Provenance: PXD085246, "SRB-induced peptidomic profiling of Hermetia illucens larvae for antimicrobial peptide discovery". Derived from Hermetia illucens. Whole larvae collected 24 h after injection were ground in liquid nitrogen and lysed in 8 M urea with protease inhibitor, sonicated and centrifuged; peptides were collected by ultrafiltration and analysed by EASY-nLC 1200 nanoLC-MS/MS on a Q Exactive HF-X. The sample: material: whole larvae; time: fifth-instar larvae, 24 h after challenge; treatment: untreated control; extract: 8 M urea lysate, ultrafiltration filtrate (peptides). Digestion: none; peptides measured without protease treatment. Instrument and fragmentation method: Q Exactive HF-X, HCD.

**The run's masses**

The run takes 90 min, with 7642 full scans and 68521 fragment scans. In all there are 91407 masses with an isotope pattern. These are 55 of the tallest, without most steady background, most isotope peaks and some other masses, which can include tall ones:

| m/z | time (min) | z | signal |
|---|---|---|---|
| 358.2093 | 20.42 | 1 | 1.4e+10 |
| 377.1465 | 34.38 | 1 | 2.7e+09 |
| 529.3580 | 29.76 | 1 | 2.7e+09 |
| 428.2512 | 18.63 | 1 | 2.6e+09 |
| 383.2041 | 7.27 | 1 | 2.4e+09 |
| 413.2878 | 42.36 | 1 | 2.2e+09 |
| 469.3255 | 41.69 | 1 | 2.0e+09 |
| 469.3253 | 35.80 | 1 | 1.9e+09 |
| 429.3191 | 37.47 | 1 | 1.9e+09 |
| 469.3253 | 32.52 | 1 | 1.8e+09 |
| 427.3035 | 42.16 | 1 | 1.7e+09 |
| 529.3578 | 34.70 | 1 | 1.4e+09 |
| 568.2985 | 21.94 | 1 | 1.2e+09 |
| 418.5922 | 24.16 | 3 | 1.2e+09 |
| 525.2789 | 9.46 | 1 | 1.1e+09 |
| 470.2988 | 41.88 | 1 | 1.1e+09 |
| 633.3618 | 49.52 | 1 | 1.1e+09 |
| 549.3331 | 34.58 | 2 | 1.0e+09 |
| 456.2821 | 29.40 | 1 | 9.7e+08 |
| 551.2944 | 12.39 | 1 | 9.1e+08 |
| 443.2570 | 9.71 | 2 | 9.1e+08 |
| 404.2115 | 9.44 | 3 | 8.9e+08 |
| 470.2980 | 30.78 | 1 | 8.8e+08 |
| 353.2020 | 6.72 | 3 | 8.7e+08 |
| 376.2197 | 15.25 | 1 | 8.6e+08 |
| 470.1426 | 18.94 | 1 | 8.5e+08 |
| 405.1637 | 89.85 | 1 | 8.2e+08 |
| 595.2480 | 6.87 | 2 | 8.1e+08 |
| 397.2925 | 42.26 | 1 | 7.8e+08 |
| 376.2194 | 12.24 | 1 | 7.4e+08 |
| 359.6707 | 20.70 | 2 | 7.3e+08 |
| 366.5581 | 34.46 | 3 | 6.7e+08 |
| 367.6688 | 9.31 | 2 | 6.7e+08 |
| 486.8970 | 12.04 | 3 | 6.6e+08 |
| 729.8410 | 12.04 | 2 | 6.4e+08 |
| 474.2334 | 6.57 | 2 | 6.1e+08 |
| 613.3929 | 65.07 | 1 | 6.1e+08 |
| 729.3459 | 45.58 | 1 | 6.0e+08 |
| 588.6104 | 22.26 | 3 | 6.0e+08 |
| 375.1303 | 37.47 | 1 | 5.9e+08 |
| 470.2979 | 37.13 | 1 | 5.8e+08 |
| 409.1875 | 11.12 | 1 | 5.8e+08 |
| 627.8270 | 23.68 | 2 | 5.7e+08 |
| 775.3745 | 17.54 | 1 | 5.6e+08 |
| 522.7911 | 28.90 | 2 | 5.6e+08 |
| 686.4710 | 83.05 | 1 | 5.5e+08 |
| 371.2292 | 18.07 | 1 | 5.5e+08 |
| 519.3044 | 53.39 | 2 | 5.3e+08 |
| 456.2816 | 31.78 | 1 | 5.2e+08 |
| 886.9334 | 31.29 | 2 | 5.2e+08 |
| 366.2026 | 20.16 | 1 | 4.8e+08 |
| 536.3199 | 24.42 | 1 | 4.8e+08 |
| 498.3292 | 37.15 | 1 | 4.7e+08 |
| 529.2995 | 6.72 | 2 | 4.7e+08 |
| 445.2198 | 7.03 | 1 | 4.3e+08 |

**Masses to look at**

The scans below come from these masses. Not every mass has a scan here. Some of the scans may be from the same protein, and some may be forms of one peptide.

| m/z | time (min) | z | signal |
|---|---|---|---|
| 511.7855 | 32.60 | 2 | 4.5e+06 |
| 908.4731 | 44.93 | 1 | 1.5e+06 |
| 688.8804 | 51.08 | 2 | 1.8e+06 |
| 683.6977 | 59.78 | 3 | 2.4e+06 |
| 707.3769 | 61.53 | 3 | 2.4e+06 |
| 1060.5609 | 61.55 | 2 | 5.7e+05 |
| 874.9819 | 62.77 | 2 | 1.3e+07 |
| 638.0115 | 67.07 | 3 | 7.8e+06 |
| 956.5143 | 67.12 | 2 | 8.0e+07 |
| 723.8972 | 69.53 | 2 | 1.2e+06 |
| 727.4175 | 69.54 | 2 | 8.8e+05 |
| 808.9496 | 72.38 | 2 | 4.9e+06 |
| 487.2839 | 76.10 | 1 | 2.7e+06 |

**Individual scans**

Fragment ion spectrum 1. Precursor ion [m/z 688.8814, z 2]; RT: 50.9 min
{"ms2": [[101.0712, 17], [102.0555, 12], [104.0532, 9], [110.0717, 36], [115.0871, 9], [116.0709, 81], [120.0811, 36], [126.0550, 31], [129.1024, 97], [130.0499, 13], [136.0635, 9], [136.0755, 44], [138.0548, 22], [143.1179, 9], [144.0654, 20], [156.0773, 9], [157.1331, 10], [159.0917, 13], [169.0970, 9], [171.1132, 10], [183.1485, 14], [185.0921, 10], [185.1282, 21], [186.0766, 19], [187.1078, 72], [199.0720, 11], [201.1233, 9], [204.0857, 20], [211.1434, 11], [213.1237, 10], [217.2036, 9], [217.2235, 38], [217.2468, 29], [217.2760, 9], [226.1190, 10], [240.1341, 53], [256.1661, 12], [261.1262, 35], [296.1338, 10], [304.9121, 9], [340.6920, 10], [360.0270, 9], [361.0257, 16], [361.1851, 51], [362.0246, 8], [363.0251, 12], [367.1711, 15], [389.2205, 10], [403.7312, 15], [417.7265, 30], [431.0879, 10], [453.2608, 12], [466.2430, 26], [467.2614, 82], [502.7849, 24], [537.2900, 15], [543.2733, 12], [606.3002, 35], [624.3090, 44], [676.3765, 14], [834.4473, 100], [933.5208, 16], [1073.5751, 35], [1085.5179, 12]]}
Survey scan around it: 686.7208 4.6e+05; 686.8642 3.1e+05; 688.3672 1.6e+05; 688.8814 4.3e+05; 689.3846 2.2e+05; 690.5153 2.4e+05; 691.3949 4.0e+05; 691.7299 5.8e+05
Top hit: SAHAVSAPIVASVAP - 0.99
Peak identities:
110.0717 → immonium H
116.0709 → y1
143.1179 → int AV-CO
169.0970 → y2-H2O
171.1132 → int AV
183.1485 → int PI-CO
187.1078 → y2
211.1434 → int PI
296.1338 → b3
361.1851 → b8++
367.1711 → b4
417.7265 → b9++
466.2430 → b5
467.2614 → b10++
502.7849 → b11++
537.2900 → b12-H2O++
606.3002 → b7-H2O
624.3090 → b7
834.4473 → b9
933.5208 → b10
1073.5751 → b12-H2O

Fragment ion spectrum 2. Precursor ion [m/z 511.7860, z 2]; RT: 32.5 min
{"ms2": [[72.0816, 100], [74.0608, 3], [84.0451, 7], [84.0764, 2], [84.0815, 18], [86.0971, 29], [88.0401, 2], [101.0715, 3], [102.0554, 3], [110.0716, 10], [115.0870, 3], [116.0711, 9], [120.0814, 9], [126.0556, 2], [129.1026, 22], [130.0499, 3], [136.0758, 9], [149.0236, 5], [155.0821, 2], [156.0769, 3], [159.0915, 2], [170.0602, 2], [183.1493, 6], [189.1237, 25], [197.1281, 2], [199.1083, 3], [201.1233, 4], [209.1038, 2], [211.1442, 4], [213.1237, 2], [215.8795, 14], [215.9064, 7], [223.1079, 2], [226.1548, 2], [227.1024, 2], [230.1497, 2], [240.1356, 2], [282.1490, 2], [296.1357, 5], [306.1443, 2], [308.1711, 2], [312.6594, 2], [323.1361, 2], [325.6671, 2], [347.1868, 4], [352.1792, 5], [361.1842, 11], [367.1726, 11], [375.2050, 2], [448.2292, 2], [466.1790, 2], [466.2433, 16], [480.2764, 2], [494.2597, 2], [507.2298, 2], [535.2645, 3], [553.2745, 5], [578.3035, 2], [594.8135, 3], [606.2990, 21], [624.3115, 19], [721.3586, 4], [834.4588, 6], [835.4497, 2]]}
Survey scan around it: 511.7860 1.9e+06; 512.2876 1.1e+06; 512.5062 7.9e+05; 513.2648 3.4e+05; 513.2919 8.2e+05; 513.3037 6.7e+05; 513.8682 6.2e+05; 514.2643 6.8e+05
Compared with scan 1, this peptide measures about 354.19 Da lighter. Recurring here: that scan's b3, b4, b5, b7 and b8++.
Top hit: SAHAVSAPIVA - 0.99
Peak identities:
72.0816 → immonium V
86.0971 → immonium L/I
110.0716 → immonium H
183.1493 → int PI-CO
189.1237 → y2
209.1038 → int AH
211.1442 → int PI
296.1357 → b3
308.1711 → int HAV
312.6594 → b7++
352.1792 → b8-H2O++
361.1842 → b8++
367.1726 → b4
448.2292 → b5-H2O
466.2433 → b5
535.2645 → b6-H2O
553.2745 → b6
606.2990 → b7-H2O
624.3115 → b7
721.3586 → b8

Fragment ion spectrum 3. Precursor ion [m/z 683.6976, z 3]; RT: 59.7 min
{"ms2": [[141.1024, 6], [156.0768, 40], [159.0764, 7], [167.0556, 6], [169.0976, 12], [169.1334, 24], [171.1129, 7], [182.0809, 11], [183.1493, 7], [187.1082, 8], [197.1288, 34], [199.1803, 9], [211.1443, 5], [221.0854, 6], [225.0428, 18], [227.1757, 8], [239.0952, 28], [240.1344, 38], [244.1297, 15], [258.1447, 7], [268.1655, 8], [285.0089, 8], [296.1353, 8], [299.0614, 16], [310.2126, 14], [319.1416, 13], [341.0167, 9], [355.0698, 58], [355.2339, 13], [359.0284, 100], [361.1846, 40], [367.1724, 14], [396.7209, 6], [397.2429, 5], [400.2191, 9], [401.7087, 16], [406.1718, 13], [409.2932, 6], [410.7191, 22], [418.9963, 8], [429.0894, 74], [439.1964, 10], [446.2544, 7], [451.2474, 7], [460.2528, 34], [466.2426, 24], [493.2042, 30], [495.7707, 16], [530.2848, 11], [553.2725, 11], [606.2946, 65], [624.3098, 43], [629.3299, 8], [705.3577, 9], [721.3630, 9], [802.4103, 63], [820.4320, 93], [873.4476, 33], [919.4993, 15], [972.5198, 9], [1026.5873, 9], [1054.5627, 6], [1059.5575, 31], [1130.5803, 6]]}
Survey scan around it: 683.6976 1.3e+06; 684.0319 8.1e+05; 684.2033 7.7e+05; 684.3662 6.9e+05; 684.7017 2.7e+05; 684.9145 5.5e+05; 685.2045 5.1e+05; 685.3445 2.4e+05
Top hit: SAHAVSAPVVASVAPVISSYH - 0.99
Peak identities:
141.1024 → int AP-CO
156.0768 → y1
159.0764 → b2
169.0976 → int AP
169.1334 → int PV-CO
171.1129 → int AV
187.1082 → int VS
197.1288 → int PV
240.1344 → int AVS-H2O
258.1447 → int AVS
268.1655 → int APV
296.1353 → b3
310.2126 → int PVI
319.1416 → y2
361.1846 → b8++
367.1724 → b4
397.2429 → int PVIS
401.7087 → y7++
406.1718 → y3
410.7191 → b9++
451.2474 → b10-H2O++
460.2528 → b10++
466.2426 → b5
493.2042 → y4
495.7707 → b11++
553.2725 → b6
606.2946 → y5
624.3098 → b7
705.3577 → y6
721.3630 → b8
802.4103 → y7
820.4320 → b9
873.4476 → y8
919.4993 → b10
972.5198 → y9
1130.5803 → y11

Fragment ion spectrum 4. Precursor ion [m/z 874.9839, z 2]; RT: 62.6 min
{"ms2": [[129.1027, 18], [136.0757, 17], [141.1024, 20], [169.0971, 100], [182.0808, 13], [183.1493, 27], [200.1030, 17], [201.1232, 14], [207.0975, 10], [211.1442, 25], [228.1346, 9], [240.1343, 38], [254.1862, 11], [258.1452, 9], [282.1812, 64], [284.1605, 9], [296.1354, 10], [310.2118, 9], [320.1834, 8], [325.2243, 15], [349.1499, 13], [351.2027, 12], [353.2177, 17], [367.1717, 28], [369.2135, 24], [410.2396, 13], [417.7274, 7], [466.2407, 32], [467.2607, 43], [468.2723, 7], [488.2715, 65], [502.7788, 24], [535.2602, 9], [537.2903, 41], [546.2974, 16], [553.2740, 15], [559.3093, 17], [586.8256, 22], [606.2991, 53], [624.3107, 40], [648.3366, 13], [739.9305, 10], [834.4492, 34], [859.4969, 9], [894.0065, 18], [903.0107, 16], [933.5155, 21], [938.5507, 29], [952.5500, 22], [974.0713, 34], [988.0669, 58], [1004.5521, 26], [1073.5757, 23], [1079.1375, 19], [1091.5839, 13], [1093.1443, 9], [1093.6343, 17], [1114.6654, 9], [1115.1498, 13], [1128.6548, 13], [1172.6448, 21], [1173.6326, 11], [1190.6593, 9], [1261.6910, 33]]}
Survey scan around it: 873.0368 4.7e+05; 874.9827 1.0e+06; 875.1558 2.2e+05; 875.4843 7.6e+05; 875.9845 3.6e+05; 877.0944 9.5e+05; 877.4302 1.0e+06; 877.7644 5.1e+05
Relative to scan 1, the neutral mass is about 372.20 Da heavier. Recurring here: scan 1's b4, b5, b7, b9, b9++, b10, b10++ and b11++. Shifted by that mass: scan 1's y1 to 488.2715 (y5 here), y2 to 559.3093 (y6 here).
Top hit: SAHAVSAPIVASVAPAIST - 0.99
Peak identities:
141.1024 → int AP-CO
169.0971 → int AP
183.1493 → int PI-CO
201.1232 → int IS
207.0975 → y2
211.1442 → int PI
240.1343 → int APA
258.1452 → int AVS
282.1812 → int API
296.1354 → b3
310.2118 → int PIV
320.1834 → y3
353.2177 → int APAI
367.1717 → b4
369.2135 → int SAPI
417.7274 → b9++
466.2407 → b5
467.2607 → b10++
488.2715 → y5
502.7788 → b11++
535.2602 → b6-H2O
537.2903 → b12-H2O++
546.2974 → b12++
553.2740 → b6
559.3093 → y6
586.8256 → b13-H2O++
606.2991 → b7-H2O
624.3107 → b7
834.4492 → b9
933.5155 → b10
1004.5521 → b11
1073.5757 → b12-H2O
1091.5839 → b12
1172.6448 → b13-H2O
1190.6593 → b13
1261.6910 → b14

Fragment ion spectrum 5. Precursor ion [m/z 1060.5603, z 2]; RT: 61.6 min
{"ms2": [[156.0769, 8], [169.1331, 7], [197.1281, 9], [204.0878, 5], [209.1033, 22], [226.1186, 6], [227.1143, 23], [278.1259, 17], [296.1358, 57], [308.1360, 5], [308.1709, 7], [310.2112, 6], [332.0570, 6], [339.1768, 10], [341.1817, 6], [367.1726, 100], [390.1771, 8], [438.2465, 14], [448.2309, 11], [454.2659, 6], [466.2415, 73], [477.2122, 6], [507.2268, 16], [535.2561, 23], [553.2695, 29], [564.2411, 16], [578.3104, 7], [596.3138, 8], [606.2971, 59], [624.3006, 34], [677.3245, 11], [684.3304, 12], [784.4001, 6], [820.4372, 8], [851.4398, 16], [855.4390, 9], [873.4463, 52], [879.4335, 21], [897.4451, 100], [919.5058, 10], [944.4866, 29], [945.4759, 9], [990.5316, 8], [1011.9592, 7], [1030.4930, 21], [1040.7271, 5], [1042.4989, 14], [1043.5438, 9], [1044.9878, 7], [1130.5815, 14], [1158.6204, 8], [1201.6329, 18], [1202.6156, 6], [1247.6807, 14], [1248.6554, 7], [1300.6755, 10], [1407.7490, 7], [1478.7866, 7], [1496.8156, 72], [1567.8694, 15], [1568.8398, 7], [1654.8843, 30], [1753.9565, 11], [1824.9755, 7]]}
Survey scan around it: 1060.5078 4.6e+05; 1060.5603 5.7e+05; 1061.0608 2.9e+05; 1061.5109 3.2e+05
Compared with scan 3, the neutral mass is about 71.04 Da heavier. Recurring here: that scan's b3, b4, b5, b6, b7, b9 and b10. Moved by the same mass: scan 3's y1 to 227.1143 (y2 here), y2 to 390.1771 (y3 here), y3 to 477.2122 (y4 here), y4 to 564.2411 (y5 here), y5 to 677.3245 (y6 here).
Top hit: SAHAVSAPVVASVAPVISSYHA - 0.99
Peak identities:
169.1331 → int PV-CO
197.1281 → int PV
209.1033 → y2-H2O
227.1143 → y2
278.1259 → b3-H2O
296.1358 → b3
308.1709 → int HAV
310.2112 → int PVI
339.1768 → a4
367.1726 → b4
390.1771 → y3
438.2465 → a5
448.2309 → b5-H2O
454.2659 → int PVVAS
466.2415 → b5
477.2122 → y4
535.2561 → b6-H2O
553.2695 → b6
564.2411 → y5
596.3138 → a7
606.2971 → b7-H2O
624.3006 → b7
677.3245 → y6
820.4372 → b9
855.4390 → y8-H2O
873.4463 → y8
919.5058 → b10
944.4866 → y9
990.5316 → b11
1043.5438 → y10
1130.5815 → y11
1158.6204 → b13-H2O
1201.6329 → y12
1247.6807 → b14
1300.6755 → y13
1478.7866 → y15-H2O
1496.8156 → y15
1567.8694 → y16
1654.8843 → y17
1753.9565 → y18
1824.9755 → y19

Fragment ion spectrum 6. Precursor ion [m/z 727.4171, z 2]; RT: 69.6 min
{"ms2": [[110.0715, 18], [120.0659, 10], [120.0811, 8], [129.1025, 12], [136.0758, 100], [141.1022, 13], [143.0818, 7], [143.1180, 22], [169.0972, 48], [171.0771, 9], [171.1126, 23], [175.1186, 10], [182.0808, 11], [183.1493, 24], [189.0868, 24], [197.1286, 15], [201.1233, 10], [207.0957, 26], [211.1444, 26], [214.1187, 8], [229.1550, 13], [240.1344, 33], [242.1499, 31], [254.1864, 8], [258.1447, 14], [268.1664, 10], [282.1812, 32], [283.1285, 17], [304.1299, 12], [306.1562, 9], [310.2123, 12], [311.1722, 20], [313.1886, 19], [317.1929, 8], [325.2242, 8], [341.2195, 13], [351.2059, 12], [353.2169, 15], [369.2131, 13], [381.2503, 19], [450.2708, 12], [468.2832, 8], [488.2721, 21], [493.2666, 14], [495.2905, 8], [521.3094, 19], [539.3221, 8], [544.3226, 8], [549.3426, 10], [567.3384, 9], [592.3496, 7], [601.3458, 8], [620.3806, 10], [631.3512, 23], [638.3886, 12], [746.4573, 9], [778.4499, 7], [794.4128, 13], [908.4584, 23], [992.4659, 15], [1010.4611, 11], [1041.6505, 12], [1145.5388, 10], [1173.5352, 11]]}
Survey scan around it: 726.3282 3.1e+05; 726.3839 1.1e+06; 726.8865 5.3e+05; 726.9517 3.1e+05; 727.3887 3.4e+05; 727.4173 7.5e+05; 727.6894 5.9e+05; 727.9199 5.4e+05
Relative to scan 4, this peptide measures about 295.13 Da lighter. Recurring here: scan 4's y2 and y5. Moved by the same mass: that scan's b5 to 171.1126 (b2 here), b6 to 258.1447 (b3 here), b9 to 539.3221 (b6 here), b10 to 638.3886 (b7 here).
Top hit: AVSAPIVASVAPAIST - 0.90
Peak identities:
120.0659 → y1
143.1180 → a2
171.1126 → b2
189.0868 → y2-H2O
207.0957 → y2
240.1344 → b3-H2O
258.1447 → b3
268.1664 → int VAP
282.1812 → int API
310.2123 → int PIV
311.1722 → b4-H2O
353.2169 → int APAI
369.2131 → int SAPI
381.2503 → int APIV
468.2832 → int PIVAS
488.2721 → y5
521.3094 → b6-H2O
539.3221 → b6
620.3806 → b7-H2O
638.3886 → b7
778.4499 → b9-H2O

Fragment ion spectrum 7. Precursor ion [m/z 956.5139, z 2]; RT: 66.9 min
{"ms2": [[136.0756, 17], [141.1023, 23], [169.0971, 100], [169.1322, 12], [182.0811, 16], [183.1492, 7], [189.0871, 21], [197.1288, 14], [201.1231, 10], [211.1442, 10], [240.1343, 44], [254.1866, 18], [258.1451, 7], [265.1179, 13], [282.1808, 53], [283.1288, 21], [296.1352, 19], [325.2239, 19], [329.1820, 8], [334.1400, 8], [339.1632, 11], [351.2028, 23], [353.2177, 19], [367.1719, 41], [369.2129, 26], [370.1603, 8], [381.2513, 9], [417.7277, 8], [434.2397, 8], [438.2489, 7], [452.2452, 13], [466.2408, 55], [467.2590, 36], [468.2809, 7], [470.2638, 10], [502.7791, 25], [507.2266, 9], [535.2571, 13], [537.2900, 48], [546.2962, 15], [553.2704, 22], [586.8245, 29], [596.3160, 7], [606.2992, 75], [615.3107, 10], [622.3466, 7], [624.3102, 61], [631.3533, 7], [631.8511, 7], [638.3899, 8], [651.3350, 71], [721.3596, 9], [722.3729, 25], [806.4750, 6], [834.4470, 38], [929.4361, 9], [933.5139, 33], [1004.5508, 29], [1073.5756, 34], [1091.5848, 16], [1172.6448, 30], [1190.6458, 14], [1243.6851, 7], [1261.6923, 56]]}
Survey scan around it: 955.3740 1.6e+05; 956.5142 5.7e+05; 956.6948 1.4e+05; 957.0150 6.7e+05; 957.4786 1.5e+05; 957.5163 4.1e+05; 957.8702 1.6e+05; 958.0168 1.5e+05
Relative to scan 4, the neutral mass is about 163.06 Da heavier. Shared peaks include scan 4's b10, b10++, b11, b11++, b12, b12++, b13 and b14. Shifted by that mass: that scan's y2 to 370.1603 (y3 here), y5 to 651.3350 (y6 here), y6 to 722.3729 (y7 here).
Top hit: SAHAVSAPIVASVAPAISTY - 0.99
Peak identities:
136.0756 → immonium Y
141.1023 → int AP-CO
169.0971 → int AP
182.0811 → y1
183.1492 → int PI-CO
189.0871 → int ST
201.1231 → int IS
211.1442 → int PI
240.1343 → int APA
258.1451 → int AVS
265.1179 → y2-H2O
282.1808 → int API
283.1288 → y2
296.1352 → b3
329.1820 → int AVSA
353.2177 → int APAI
367.1719 → b4
369.2129 → int SAPI
370.1603 → y3
381.2513 → int APIV
438.2489 → a5
466.2408 → b5
467.2590 → b10++
468.2809 → int PIVAS
470.2638 → int PAIST
502.7791 → b11++
535.2571 → b6-H2O
537.2900 → b12-H2O++
546.2962 → b12++
553.2704 → b6
586.8245 → b13-H2O++
596.3160 → a7
606.2992 → b7-H2O
622.3466 → b14-H2O++
624.3102 → b7
631.3533 → b14++
631.8511 → b14++ iso1
651.3350 → y6
721.3596 → b8
722.3729 → y7
834.4470 → b9
933.5139 → b10
1004.5508 → b11
1073.5756 → b12-H2O
1091.5848 → b12
1172.6448 → b13-H2O
1190.6458 → b13
1243.6851 → b14-H2O
1261.6923 → b14

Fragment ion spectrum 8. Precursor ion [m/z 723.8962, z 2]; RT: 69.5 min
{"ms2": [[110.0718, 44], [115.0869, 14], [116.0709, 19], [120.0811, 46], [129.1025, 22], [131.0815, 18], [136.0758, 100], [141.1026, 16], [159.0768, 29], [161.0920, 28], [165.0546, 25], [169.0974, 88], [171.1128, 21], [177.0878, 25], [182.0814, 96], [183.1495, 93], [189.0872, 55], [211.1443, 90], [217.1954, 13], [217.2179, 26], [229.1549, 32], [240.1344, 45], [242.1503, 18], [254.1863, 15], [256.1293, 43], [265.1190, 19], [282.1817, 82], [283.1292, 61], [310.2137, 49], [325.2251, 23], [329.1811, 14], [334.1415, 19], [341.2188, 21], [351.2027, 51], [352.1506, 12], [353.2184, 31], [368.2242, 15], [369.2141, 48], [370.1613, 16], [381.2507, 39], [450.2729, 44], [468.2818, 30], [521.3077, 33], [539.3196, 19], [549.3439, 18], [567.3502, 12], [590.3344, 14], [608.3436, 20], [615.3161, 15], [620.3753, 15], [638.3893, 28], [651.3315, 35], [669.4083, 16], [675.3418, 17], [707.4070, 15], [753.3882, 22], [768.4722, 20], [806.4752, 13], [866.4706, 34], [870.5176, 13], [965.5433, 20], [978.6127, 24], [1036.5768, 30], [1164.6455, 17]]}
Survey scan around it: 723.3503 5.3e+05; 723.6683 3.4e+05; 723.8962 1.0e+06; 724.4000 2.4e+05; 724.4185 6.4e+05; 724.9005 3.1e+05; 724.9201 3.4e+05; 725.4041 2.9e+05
Relative to scan 7, this peptide measures about 465.24 Da lighter. Shared peaks include scan 7's y1, y2, y3 and y6. Shifted by that mass: scan 7's b7 to 159.0768 (b2 here), b8 to 256.1293 (b3 here), b9 to 369.2141 (b4 here), b10 to 468.2818 (b5 here), b11 to 539.3196 (b6 here).
Top hit: SAPIVASVAPAISTY - 0.98
Peak identities:
131.0815 → a2
136.0758 → immonium Y
159.0768 → b2
182.0814 → y1
240.1344 → int APA
256.1293 → b3
265.1190 → y2-H2O
282.1817 → int API
283.1292 → y2
310.2137 → int PIV
329.1811 → int ASVA
341.2188 → a4
351.2027 → b4-H2O
352.1506 → y3-H2O
353.2184 → int APAI
369.2141 → b4
370.1613 → y3
381.2507 → int APIV
450.2729 → b5-H2O
468.2818 → b5
521.3077 → b6-H2O
539.3196 → b6
567.3502 → int PIVASV
608.3436 → b7-H2O
651.3315 → y6
707.4070 → b8-H2O

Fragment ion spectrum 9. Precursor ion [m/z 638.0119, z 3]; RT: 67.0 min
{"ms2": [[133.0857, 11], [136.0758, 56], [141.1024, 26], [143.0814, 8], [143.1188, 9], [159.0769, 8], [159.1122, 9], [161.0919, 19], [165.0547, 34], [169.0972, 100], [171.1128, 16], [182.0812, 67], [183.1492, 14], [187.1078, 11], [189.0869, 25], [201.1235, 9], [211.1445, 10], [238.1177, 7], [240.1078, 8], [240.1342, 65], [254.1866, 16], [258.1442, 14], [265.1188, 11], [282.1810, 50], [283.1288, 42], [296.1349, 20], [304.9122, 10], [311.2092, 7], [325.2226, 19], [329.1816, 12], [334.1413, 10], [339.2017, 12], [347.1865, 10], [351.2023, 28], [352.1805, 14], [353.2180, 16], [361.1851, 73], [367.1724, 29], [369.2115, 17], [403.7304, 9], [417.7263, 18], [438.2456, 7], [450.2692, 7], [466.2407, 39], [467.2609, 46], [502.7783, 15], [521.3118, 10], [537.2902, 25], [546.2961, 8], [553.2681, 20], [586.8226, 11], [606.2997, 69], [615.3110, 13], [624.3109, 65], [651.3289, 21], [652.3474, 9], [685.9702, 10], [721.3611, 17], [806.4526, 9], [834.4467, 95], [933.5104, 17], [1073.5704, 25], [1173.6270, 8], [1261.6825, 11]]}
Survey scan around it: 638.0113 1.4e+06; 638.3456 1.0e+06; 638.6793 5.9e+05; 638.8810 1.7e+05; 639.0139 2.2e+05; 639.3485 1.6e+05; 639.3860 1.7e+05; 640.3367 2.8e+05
The same neutral mass as scan 7, in a different charge state and at about the same time. Recurring here: scan 7's b10, b10++, b11++, b12++, b14, y1, y2 and y6.
Top hit: SAHAVSAPIVASVAPAISTY - 0.99
Peak identities:
136.0758 → immonium Y
141.1024 → int AP-CO
143.1188 → int AV-CO
159.0769 → b2
159.1122 → int VS-CO
161.0919 → int ST-CO
169.0972 → int AP
171.1128 → int AV
182.0812 → y1
183.1492 → int PI-CO
187.1078 → int VS
189.0869 → int ST
201.1235 → int IS
211.1445 → int PI
240.1342 → int APA
258.1442 → int AVS
265.1188 → y2-H2O
282.1810 → int API
283.1288 → y2
296.1349 → b3
329.1816 → int AVSA
339.2017 → int VAPA
352.1805 → b8-H2O++
353.2180 → int APAI
361.1851 → b8++
367.1724 → b4
369.2115 → int SAPI
417.7263 → b9++
438.2456 → a5
466.2407 → b5
467.2609 → b10++
502.7783 → b11++
537.2902 → b12-H2O++
546.2961 → b12++
553.2681 → b6
586.8226 → b13-H2O++
606.2997 → b7-H2O
624.3109 → b7
651.3289 → y6
721.3611 → b8
806.4526 → b18-H2O++
834.4467 → b9
933.5104 → b10
1073.5704 → b12-H2O
1261.6825 → b14

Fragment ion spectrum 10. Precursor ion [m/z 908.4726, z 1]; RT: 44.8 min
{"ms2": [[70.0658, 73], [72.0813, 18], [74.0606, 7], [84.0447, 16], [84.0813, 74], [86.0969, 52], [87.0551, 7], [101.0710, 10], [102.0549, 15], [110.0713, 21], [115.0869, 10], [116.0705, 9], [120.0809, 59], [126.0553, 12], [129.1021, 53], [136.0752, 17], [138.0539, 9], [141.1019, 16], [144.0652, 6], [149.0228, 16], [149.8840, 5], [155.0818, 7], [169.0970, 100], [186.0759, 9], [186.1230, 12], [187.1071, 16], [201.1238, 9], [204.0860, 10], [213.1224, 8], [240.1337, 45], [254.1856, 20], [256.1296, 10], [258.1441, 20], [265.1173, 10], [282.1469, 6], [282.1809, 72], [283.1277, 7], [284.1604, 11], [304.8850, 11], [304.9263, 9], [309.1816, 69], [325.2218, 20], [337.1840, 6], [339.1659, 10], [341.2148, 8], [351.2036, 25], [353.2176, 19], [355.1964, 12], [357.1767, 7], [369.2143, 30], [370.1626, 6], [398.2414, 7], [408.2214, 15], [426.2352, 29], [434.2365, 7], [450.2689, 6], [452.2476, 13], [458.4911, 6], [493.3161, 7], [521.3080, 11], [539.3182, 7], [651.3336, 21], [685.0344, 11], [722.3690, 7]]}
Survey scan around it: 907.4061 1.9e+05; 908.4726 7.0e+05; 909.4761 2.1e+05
Compared with scan 8, this peptide measures about 538.31 Da lighter. Recurring here: that scan's y2, y3 and y6.
Top hit: SVAPAISTY - 0.90
Peak identities:
70.0658 → immonium P
72.0813 → immonium V
74.0606 → immonium T
86.0969 → immonium L/I
136.0752 → immonium Y
187.1071 → b2
240.1337 → int APA
258.1441 → b3
265.1173 → y2-H2O
282.1809 → int PAI
283.1277 → y2
337.1840 → b4-H2O
353.2176 → int APAI
355.1964 → b4
369.2143 → int PAIS
370.1626 → y3
398.2414 → a5
408.2214 → b5-H2O
426.2352 → b5
521.3080 → b6-H2O
539.3182 → b6
651.3336 → y6
722.3690 → y7

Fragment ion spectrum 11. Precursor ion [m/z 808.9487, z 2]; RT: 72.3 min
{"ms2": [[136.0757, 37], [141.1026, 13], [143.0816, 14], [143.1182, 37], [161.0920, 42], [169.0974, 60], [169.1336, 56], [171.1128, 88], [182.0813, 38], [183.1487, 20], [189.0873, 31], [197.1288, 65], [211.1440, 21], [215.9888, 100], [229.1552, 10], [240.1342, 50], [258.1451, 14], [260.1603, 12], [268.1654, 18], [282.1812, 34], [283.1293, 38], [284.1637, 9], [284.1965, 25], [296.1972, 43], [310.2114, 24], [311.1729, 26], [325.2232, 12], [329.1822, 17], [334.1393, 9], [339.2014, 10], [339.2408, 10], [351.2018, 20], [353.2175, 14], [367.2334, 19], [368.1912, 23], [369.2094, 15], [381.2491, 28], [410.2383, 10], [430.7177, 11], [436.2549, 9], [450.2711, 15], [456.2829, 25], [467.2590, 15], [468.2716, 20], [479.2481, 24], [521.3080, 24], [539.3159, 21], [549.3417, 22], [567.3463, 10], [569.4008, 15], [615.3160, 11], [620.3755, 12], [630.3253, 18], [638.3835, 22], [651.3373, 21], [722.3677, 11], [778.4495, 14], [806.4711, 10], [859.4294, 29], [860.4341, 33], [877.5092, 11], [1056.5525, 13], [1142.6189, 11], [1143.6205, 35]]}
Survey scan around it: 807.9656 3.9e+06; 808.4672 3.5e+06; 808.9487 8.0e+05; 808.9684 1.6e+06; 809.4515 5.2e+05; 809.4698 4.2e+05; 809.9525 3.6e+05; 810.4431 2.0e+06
Relative to scan 6, the neutral mass is about 163.06 Da heavier. Shared peaks include that scan's b2, b3, b6 and b7. Moved by the same mass: scan 6's y1 to 283.1293 (y2 here), y5 to 651.3373 (y6 here).
Top hit: AVSAPIVASVAPAISTY - 0.99
Peak identities:
136.0757 → immonium Y
143.1182 → a2
171.1128 → b2
182.0813 → y1
240.1342 → b3-H2O
258.1451 → b3
268.1654 → int VAP
282.1812 → int API
283.1293 → y2
284.1965 → int IVA
310.2114 → int PIV
311.1729 → b4-H2O
329.1822 → b4
339.2014 → int VAPA
353.2175 → int APAI
381.2491 → int APIV
521.3080 → b6-H2O
539.3159 → b6
567.3463 → int PIVASV
620.3755 → b7-H2O
638.3835 → b7
651.3373 → y6
722.3677 → y7
778.4495 → b9-H2O
877.5092 → b10-H2O

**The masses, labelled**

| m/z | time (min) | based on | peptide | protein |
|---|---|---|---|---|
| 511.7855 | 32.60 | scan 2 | SAHAVSAPIVA | Cuticle protein 16.5 (A0A7R8YSQ4) |
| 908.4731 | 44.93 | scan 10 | SVAPAISTY | Cuticle protein 16.5 (A0A7R8YSQ4) |
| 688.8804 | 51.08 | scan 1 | SAHAVSAPIVASVAP | Cuticle protein 16.5 (A0A7R8YSQ4) |
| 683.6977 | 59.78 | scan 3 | SAHAVSAPVVASVAPVISSYH | Cuticle protein 16.5 (A0A7R8YSQ4) |
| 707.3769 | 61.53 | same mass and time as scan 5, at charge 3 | SAHAVSAPVVASVAPVISSYHA | Cuticle protein 16.5 (A0A7R8YSQ4) |
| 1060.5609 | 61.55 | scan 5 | SAHAVSAPVVASVAPVISSYHA | Cuticle protein 16.5 (A0A7R8YSQ4) |
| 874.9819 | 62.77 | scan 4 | SAHAVSAPIVASVAPAIST | Cuticle protein 16.5 (A0A7R8YSQ4) |
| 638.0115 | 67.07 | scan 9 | SAHAVSAPIVASVAPAISTY | Cuticle protein 16.5 (A0A7R8YSQ4) |
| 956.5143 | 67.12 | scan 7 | SAHAVSAPIVASVAPAISTY | Cuticle protein 16.5 (A0A7R8YSQ4) |
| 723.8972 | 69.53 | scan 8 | SAPIVASVAPAISTY | Cuticle protein 16.5 (A0A7R8YSQ4) |
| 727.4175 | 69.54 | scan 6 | AVSAPIVASVAPAIST | Cuticle protein 16.5 (A0A7R8YSQ4) |
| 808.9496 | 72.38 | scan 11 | AVSAPIVASVAPAISTY | Cuticle protein 16.5 (A0A7R8YSQ4) |
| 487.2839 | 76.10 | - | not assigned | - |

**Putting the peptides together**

- Scans 1, 2, 3, 4, 5, 6, 7, 8, 9, 10 and 11: 10 peptides of Cuticle protein 16.5 (HERILL_LOCUS4015, A0A7R8YSQ4). These scans cover residues 52-93 of its 146 residues.